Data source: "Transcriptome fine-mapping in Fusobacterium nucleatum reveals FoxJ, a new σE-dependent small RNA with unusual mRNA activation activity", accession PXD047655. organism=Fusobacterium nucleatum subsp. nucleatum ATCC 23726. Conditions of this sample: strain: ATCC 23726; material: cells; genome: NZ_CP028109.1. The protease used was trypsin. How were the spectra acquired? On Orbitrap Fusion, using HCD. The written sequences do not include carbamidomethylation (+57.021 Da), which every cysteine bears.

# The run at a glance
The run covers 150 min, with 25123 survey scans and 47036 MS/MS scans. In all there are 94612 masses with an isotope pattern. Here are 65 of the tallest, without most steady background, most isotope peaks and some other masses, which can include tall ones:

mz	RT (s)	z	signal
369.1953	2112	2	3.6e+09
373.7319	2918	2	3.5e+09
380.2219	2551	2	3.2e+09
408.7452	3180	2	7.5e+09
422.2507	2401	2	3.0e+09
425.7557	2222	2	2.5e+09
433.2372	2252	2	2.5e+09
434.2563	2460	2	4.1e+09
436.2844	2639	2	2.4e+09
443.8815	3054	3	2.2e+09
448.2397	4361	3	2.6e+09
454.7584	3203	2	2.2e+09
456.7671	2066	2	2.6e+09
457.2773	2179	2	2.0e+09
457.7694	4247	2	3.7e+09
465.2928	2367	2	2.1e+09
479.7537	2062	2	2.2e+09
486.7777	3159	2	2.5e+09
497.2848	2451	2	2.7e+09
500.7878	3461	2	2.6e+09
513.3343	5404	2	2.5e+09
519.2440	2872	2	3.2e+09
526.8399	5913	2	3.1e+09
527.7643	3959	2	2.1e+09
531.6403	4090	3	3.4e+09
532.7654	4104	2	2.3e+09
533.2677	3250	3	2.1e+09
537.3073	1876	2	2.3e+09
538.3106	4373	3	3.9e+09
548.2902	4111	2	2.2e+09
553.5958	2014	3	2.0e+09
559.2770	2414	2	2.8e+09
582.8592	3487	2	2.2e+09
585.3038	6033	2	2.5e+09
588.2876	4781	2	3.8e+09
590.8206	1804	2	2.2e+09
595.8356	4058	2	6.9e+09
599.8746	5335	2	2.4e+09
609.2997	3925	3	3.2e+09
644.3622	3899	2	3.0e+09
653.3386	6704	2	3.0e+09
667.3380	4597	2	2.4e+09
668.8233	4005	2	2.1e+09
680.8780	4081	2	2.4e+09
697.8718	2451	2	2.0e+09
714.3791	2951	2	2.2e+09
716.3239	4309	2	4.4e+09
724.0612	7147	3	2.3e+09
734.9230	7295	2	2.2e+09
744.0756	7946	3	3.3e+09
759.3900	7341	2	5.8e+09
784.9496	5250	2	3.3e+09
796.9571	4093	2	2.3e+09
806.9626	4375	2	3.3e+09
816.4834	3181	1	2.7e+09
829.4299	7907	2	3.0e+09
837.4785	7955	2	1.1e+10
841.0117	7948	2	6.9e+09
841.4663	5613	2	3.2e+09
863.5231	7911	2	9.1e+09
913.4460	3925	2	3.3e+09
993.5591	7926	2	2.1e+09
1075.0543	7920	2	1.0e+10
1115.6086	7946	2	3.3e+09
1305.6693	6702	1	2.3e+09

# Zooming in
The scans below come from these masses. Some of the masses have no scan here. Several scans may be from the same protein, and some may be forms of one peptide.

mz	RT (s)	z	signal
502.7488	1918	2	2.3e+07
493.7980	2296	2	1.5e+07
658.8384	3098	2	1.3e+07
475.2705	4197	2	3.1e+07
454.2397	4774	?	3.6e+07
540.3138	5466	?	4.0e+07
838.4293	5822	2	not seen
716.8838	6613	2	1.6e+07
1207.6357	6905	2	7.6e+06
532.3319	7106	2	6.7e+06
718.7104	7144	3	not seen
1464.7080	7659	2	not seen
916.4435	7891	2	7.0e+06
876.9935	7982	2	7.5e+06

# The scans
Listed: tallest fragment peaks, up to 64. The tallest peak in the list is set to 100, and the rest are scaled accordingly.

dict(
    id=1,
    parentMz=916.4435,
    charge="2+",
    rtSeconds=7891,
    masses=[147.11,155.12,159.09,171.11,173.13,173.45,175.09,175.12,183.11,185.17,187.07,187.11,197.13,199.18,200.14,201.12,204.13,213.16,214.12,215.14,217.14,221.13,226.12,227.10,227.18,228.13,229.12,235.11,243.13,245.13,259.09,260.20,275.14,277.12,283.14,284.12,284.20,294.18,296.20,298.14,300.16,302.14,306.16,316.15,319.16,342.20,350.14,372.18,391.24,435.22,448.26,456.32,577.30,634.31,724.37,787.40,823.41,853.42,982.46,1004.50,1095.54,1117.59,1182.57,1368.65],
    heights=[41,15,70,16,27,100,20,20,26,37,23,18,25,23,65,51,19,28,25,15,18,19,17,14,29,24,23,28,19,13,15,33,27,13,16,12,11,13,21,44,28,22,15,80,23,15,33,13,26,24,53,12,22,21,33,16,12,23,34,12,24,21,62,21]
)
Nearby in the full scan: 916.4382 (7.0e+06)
Peak assignments: y(1) = 147.11, y(2) = 260.20, y(3) = 391.24, y(4) = 448.26, y(5) = 577.30, y(6) = 724.37, y(7) = 853.42, y(8) = 982.46, y(9) = 1095.54, y(10) = 1182.57, y(11) = 1368.65, b(2) = 201.12, b(3) = 316.15, b(2)-18 = 183.11, b(3)-18 = 298.14, a(2) = 173.13, int(SDF) = 350.14, int(LEE) = 372.18, imm W = 159.09
Top candidate: ISDFWSLEEFEGMLK isolated at M+1
Match confidence: 90%

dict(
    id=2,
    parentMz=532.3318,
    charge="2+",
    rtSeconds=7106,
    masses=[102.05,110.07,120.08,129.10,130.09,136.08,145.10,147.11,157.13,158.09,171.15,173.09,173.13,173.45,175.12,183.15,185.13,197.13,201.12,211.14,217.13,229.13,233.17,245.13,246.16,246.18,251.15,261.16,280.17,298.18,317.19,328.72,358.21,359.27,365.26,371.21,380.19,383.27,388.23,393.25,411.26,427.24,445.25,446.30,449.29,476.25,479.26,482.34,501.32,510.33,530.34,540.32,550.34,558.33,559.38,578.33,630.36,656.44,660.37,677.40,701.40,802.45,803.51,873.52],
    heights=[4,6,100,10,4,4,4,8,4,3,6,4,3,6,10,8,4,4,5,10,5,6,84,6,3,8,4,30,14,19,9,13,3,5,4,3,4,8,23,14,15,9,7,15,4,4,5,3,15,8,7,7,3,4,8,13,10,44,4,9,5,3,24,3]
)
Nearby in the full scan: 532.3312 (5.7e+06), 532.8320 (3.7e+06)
Peak assignments: y(1) = 147.11, y(2) = 246.18, y(3) = 359.27, y(4) = 446.30, y(5) = 559.38, y(6) = 656.44, y(6)^2 = 328.72, y(7) = 803.51, b(2) = 261.16, y(1)-18 = 129.10, y(1)-17 = 130.09, y(7)-18^2 = 393.25, a(2) = 233.17, int(LS-28) = 173.13, int(PL-28) = 183.15, int(LS) = 201.12, int(PL) = 211.14, int(FP-28) = 217.13, int(FP) = 245.13, int(PLS-18) = 280.17, int(PLS) = 298.18, int(LFP) = 358.21, int(PLSI) = 411.26, int(FPLS) = 445.25, int(PLSIV) = 510.33, imm F = 120.08
Top candidate: FLFPLSIVK
Match confidence: 99%

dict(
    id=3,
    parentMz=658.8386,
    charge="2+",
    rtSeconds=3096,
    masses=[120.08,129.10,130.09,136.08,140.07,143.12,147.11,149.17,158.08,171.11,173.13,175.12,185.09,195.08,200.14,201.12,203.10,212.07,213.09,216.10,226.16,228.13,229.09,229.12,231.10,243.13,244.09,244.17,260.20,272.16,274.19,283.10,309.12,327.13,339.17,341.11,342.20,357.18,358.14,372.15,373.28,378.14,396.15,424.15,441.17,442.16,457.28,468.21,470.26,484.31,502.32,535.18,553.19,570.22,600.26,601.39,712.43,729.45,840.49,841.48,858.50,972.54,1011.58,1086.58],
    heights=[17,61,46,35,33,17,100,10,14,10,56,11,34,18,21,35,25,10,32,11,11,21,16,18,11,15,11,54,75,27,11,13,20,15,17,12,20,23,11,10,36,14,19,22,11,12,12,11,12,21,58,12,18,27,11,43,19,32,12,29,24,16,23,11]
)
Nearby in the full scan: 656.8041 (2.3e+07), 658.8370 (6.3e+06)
Peak assignments: y(1) = 147.11, y(2) = 260.20, y(3) = 373.28, y(4) = 502.32, y(5) = 601.39, y(6) = 729.45, y(7) = 858.50, y(8) = 972.54, y(9) = 1086.58, b(2) = 231.10, y(1)-18 = 129.10, y(1)-17 = 130.09, y(4)-18 = 484.31, y(6)-17 = 712.43, y(7)-18 = 840.49, b(2)-18 = 213.09, b(3)-18 = 327.13, b(4)-18 = 441.17, b(4)-17 = 442.16, b(5)-18 = 570.22, a(2) = 203.10, int(QV-28) = 200.14, int(VE-28) = 201.12, int(TN) = 216.10, int(QV) = 228.13, int(NN) = 229.09, int(VE) = 229.12, int(EI) = 243.13, int(NE) = 244.09, int(EQV-18) = 339.17, int(VEI) = 342.20, int(EQV) = 357.18, int(NNE) = 358.14, int(NEQ) = 372.15, int(QVEI) = 470.26
Top candidate: ETNNEQVEIIK
Match confidence: 99%

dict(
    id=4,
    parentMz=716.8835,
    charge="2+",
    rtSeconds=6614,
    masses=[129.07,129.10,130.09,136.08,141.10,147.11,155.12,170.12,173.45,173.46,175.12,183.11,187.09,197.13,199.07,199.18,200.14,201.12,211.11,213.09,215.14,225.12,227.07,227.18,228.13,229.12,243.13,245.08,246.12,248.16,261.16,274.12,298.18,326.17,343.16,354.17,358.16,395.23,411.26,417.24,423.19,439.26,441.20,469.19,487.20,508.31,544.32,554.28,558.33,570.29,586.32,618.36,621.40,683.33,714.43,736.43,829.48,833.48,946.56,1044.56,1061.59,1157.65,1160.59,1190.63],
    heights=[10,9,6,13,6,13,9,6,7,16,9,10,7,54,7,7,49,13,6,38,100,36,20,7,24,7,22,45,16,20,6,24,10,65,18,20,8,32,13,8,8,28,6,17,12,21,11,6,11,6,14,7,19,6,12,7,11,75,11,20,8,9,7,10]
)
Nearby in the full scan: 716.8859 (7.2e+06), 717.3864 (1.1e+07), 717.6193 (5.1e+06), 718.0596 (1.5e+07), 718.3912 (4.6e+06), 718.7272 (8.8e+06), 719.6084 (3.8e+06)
Peak assignments: y(1) = 147.11, y(2) = 248.16, y(3) = 395.23, y(4) = 508.31, y(5) = 621.40, y(6) = 736.43, y(7) = 833.48, y(7)^2 = 417.24, y(8) = 946.56, y(9) = 1061.59, y(10) = 1190.63, b(2) = 243.13, b(4) = 487.20, y(1)-18 = 129.10, y(1)-17 = 130.09, y(9)-17 = 1044.56, b(2)-18 = 225.12, b(3)-18 = 354.17, b(4)-18 = 469.19, a(2) = 215.14, int(IL-28) = 199.18, int(DI-28) = 201.12, int(PD) = 213.09, int(ED-18) = 227.07, int(IL) = 227.18, int(DI) = 229.12, int(ED) = 245.08, int(LF) = 261.16, int(DIP) = 326.17, int(IED) = 358.16, int(IPDI) = 439.26, int(DIPD) = 441.20, int(PDILF) = 586.32
Top candidate: EIEDIPDILFTK
Match confidence: 99%

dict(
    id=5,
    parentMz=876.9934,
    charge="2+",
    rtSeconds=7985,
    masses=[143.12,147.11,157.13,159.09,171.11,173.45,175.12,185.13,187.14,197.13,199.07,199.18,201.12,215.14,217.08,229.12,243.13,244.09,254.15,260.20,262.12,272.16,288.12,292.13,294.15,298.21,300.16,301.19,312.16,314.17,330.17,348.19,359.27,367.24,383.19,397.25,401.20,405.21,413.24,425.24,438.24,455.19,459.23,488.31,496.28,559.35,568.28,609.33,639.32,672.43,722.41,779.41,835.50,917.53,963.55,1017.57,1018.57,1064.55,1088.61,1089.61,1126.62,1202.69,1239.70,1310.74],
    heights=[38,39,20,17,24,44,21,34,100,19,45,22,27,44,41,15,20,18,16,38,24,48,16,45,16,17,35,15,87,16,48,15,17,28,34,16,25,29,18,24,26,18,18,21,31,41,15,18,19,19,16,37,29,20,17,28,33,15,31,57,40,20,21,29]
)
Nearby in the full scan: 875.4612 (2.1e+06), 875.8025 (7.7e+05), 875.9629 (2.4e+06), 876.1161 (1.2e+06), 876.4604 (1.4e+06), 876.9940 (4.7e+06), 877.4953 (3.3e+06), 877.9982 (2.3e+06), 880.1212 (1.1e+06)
Peak assignments: y(1) = 147.11, y(2) = 260.20, y(3) = 359.27, y(4) = 488.31, y(5) = 559.35, y(6) = 672.43, y(7) = 835.50, y(8) = 963.55, y(9) = 1126.62, y(10) = 1239.70, y(11) = 1310.74, b(2) = 217.08, b(3) = 330.17, b(2)-18 = 199.07, b(3)-18 = 312.16, b(4)-18 = 425.24, b(5)-18 = 496.28, int(IIA) = 298.21, int(AEV) = 300.16, int(IAE) = 314.17, int(ALY) = 348.19, int(LYQ) = 405.21, int(IAEV) = 413.24, int(YQY) = 455.19, int(LYQY) = 568.28
Top candidate: ESIIALYQYIAEVIK
Match confidence: 99%

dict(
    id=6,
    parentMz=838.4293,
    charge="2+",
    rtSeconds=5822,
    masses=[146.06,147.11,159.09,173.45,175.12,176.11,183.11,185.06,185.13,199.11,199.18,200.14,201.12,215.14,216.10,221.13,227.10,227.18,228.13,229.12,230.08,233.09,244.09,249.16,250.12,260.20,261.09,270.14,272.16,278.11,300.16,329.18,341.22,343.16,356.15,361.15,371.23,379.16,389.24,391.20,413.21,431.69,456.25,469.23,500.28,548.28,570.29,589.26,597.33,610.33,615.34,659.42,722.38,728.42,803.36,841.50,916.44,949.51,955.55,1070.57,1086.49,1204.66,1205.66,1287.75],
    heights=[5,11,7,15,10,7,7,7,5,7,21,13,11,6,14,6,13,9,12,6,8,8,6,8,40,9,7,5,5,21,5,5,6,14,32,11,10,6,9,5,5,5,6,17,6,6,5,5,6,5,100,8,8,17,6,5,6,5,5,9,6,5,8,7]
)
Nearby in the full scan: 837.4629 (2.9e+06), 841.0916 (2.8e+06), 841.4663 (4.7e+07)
Peak assignments: y(1) = 147.11, y(2) = 260.20, y(3) = 389.24, y(5) = 615.34, y(6) = 728.42, y(7) = 841.50, y(8) = 955.55, y(9) = 1070.57, b(2) = 278.11, b(3) = 379.16, y(3)-18 = 371.23, y(4)-18 = 500.28, y(5)-18 = 597.33, b(2)-17 = 261.09, b(3)-18 = 361.15, b(5)-17 = 589.26, a(2) = 250.12, int(PE-28) = 199.11, int(II-28) = 199.18, int(NI-28) = 200.14, int(ID-28) = 201.12, int(TN) = 216.10, int(PE) = 227.10, int(II) = 227.18, int(NI) = 228.13, int(ID) = 229.12, int(DN) = 230.08, int(TNI) = 329.18, int(NII) = 341.22, int(NID) = 343.16, int(PEE) = 356.15, int(IDNI) = 456.25, int(IPEE) = 469.23
Top candidate: NYTNIDNIIPEELK
Match confidence: 99%

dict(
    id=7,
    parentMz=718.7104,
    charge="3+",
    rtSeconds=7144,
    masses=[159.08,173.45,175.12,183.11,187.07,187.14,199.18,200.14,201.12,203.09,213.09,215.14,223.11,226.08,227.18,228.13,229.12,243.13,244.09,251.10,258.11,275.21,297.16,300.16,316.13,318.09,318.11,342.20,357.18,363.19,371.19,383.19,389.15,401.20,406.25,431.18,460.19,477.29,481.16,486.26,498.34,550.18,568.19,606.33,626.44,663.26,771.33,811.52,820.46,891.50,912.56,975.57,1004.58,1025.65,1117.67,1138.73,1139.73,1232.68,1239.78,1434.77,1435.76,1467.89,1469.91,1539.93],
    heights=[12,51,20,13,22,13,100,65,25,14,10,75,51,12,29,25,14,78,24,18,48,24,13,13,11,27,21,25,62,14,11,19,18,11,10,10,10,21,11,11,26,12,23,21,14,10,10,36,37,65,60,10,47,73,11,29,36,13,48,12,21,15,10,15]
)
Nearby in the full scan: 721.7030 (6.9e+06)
Peak assignments: y(2) = 275.21, y(3) = 406.25, y(4) = 477.29, y(5) = 606.33, y(7) = 820.46, y(8) = 891.50, y(9) = 1004.58, y(10) = 1117.67, y(11) = 1232.68, b(2) = 243.13, b(3) = 357.18, a(2) = 215.14, int(SDD) = 318.09, int(DII) = 342.20, int(SDDI) = 431.18, int(YSDD) = 481.16
Top candidate: IENISYSDDIIATIEAMKK
Match confidence: 90%

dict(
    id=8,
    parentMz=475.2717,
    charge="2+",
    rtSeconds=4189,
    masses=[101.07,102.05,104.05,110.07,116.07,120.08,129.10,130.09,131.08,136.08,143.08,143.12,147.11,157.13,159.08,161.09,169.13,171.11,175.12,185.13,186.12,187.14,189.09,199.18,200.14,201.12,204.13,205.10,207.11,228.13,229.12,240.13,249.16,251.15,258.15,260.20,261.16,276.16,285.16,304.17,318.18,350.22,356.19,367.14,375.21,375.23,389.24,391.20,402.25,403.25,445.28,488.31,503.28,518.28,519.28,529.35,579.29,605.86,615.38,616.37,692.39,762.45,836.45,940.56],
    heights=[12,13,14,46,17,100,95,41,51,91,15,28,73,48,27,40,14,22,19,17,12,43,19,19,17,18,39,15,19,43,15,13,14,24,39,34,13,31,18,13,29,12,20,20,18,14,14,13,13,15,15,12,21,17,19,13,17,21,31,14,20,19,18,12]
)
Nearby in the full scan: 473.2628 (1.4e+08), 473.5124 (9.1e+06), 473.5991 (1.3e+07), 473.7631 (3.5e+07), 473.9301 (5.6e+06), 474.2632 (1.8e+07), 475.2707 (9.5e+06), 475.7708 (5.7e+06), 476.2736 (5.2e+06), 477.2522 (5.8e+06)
Peak assignments: y(1) = 147.11, y(2) = 276.16, y(3) = 389.24, y(4) = 503.28, y(5) = 616.37, y(7) = 836.45, b(2) = 171.11, y(1)-18 = 129.10, y(1)-17 = 130.09, y(2)-18 = 258.15, a(2) = 143.12, int(YLN) = 391.20, imm E = 102.05, imm Y = 136.08
Top candidate: LGYLNLEK
Match confidence: 99%

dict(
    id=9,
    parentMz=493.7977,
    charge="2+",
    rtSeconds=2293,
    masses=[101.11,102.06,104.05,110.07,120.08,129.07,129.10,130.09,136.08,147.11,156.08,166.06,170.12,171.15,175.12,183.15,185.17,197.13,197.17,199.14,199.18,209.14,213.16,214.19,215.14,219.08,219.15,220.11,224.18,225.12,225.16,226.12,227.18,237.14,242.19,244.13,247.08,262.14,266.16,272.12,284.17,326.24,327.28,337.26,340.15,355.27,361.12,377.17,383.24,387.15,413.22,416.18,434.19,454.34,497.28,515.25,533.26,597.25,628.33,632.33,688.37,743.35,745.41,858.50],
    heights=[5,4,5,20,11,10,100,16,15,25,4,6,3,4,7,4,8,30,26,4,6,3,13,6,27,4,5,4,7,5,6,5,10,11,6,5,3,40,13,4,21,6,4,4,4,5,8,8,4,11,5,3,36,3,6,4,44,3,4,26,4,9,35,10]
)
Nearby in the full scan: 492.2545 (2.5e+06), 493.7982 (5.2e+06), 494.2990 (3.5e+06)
Peak assignments: y(1) = 147.11, y(2) = 262.14, y(3) = 377.17, y(4) = 434.19, y(5) = 533.26, y(6) = 632.33, y(7) = 745.41, y(8) = 858.50, b(2) = 242.19, b(3) = 355.27, b(4) = 454.34, y(1)-18 = 129.10, y(1)-17 = 130.09, y(2)-18 = 244.13, y(4)-18 = 416.18, y(5)-18 = 515.25, b(2)-18 = 224.18, b(2)-17 = 225.16, b(3)-18 = 337.26, a(1) = 101.11, a(2) = 214.19, a(3) = 327.28, int(VGD) = 272.12, int(IIV) = 326.24, int(VGDD) = 387.15
Top candidate: KIIVVGDDK
Match confidence: 99%

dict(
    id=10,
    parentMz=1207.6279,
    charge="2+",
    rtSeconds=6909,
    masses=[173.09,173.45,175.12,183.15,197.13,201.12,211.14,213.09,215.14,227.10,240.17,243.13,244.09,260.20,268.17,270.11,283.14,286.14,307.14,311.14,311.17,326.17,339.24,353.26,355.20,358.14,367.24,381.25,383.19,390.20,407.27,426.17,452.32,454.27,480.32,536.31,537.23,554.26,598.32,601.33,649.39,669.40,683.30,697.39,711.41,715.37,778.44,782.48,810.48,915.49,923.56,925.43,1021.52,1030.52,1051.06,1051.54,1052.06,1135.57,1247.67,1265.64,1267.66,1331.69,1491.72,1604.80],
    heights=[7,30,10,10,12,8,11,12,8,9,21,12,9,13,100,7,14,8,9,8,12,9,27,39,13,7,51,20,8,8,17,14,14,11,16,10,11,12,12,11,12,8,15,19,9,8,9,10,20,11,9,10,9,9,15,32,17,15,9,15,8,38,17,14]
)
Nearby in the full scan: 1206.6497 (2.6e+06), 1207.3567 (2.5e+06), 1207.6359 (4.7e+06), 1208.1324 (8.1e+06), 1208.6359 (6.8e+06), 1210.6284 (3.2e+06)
Peak assignments: y(2) = 260.20, y(3) = 407.27, y(4) = 536.31, y(5) = 649.39, y(6) = 778.44, y(8) = 1021.52, y(9) = 1135.57, y(11) = 1331.69, y(12) = 1491.72, y(13) = 1604.80, b(2) = 211.14, b(3) = 268.17, b(4) = 381.25, b(5) = 480.32, b(8) = 711.41, b(9) = 810.48, b(10) = 923.56, a(2) = 183.15, a(3) = 240.17, a(4) = 353.26, a(5) = 452.32, a(9) = 782.48, int(PVN) = 311.17, int(NNE) = 358.14, int(PGIV) = 367.24, int(LEF) = 390.20, int(PGIVS) = 454.27, int(PVNNE) = 554.26, int(PVNNEE) = 683.30
Top candidate: IPGIVSSGVLCPVNNEELEFLK
Match confidence: 90%

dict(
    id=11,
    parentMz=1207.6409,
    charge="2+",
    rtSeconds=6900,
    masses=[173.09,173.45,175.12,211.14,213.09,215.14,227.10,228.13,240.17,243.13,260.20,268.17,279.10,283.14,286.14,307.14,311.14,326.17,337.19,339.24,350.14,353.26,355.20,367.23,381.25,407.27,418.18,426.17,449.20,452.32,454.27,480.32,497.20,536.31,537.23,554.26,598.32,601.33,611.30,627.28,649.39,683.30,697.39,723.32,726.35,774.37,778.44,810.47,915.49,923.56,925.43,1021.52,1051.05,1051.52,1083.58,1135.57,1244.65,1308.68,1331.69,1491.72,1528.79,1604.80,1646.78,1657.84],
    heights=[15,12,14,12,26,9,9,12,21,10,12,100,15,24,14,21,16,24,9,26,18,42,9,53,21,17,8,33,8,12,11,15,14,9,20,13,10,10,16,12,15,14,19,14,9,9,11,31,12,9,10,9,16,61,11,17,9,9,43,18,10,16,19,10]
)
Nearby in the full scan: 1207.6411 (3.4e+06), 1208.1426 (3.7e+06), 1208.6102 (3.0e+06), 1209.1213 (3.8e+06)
Same precursor as scan 10 and at about the same time. Shared peaks include that scan's y(4), y(5), y(6), y(8), y(9), y(11), y(12) and y(13).
Peak assignments: y(2) = 260.20, y(3) = 407.27, y(4) = 536.31, y(5) = 649.39, y(6) = 778.44, y(8) = 1021.52, y(9) = 1135.57, y(11) = 1331.69, y(12) = 1491.72, y(13) = 1604.80, b(2) = 211.14, b(3) = 268.17, b(4) = 381.25, b(5) = 480.32, b(9) = 810.47, b(10) = 923.56, b(11) = 1083.58, a(3) = 240.17, a(4) = 353.26, a(5) = 452.32, int(PGIV) = 367.23, int(PGIVS) = 454.27, int(PVNNE) = 554.26, int(PVNNEE) = 683.30
Top candidate: IPGIVSSGVLCPVNNEELEFLK
Match confidence: 99%

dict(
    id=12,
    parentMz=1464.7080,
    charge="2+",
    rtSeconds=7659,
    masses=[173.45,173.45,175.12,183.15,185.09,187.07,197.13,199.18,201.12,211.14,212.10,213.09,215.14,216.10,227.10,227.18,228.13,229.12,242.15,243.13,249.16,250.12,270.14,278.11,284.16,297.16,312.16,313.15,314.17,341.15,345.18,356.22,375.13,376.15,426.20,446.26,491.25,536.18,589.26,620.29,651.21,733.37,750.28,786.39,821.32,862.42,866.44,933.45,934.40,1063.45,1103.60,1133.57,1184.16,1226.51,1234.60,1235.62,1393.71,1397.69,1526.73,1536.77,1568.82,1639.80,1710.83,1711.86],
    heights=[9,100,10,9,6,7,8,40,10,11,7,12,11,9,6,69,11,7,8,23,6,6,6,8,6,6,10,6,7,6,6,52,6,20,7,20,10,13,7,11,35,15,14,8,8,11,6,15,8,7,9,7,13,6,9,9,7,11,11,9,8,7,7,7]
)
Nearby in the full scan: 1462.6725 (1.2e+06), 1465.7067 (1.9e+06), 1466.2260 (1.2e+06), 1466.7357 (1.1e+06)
Peak assignments: y(4) = 491.25, y(5) = 620.29, y(6) = 733.37, y(7) = 862.42, y(8) = 933.45, y(10) = 1133.57, y(11) = 1234.60, y(12) = 1397.69, y(13) = 1526.73, y(14) = 1639.80, y(15) = 1710.83, b(2) = 227.18, b(3) = 356.22, y(3)-17 = 345.18, a(2) = 199.18, int(ALE) = 314.17, int(CDV) = 375.13, int(PYD) = 376.15, int(PYDC) = 536.18, int(PYDCD) = 651.21, int(PYDCDV) = 750.28
Top candidate: ILEIPYDCDVALEYTSLAELEENTK
Match confidence: 99%

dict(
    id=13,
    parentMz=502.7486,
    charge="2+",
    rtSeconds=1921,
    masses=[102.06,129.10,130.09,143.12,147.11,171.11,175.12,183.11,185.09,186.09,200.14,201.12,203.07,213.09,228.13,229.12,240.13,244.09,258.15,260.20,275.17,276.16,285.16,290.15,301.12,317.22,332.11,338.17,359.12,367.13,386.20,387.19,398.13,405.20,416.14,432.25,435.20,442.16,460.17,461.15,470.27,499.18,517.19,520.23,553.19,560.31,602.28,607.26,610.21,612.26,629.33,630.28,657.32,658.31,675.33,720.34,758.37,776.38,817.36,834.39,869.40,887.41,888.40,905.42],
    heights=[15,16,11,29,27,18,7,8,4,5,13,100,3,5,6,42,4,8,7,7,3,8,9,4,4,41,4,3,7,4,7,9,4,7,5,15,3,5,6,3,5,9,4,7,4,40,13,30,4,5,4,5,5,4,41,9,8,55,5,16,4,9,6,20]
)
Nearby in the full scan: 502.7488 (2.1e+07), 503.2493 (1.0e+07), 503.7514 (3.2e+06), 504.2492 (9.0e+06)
Peak assignments: y(1) = 147.11, y(2) = 276.16, y(3) = 405.20, y(4) = 520.23, y(5) = 607.26, y(6) = 720.34, y(7) = 834.39, y(8) = 905.42, b(2) = 171.11, b(3) = 285.16, y(1)-18 = 129.10, y(1)-17 = 130.09, y(2)-18 = 258.15, y(3)-18 = 387.19, y(7)-17 = 817.36, y(8)-18 = 887.41, y(8)-17 = 888.40, a(2) = 143.12, int(SDE) = 332.11, int(ANIS) = 386.20, int(SDEE) = 461.15, imm E = 102.06
Top candidate: VANISDEEK
Match confidence: 99%

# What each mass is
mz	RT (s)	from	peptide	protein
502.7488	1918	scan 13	VANISDEEK	Disulfide isomerase (D5R9Z1)
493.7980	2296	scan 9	KIIVVGDDK	Disulfide isomerase (D5R9Z1)
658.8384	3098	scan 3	ETNNEQVEIIK	Disulfide isomerase (D5R9Z1)
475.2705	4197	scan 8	LGYLNLEK	Disulfide isomerase (D5R9Z1)
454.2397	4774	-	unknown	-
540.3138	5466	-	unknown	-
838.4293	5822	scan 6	NYTNIDNIIPEELK	Disulfide isomerase (D5R9Z1)
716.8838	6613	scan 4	EIEDIPDILFTK	Disulfide isomerase (D5R9Z1)
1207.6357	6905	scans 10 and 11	IPGIVSSGVLCPVNNEELEFLK	Disulfide isomerase (D5R9Z1)
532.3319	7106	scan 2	FLFPLSIVK	aroA
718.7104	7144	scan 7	IENISYSDDIIATIEAMKK	aroA
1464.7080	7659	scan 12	ILEIPYDCDVALEYTSLAELEENTK	Disulfide isomerase (D5R9Z1)
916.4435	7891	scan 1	ISDFWSLEEFEGMLK isolated at M+1	Disulfide isomerase (D5R9Z1)
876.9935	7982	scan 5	ESIIALYQYIAEVIK	Disulfide isomerase (D5R9Z1)

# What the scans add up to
- Scans 1, 3, 4, 5, 6, 8, 9, 10, 11, 12 and 13: 10 peptides of Disulfide isomerase (HMPREF0397_0026, D5R9Z1). These scans cover residues 5-19, 111-119, 332-354, 437-444, 507-528, 550-564, 604-617, 715-739 and 1074-1082 of its 1475 residues.
- Scans 2 and 7: 2 peptides of 3-phosphoshikimate 1-carboxyvinyltransferase (aroA, D5REH3). These scans cover residues 43-61 and 103-111 of its 423 residues.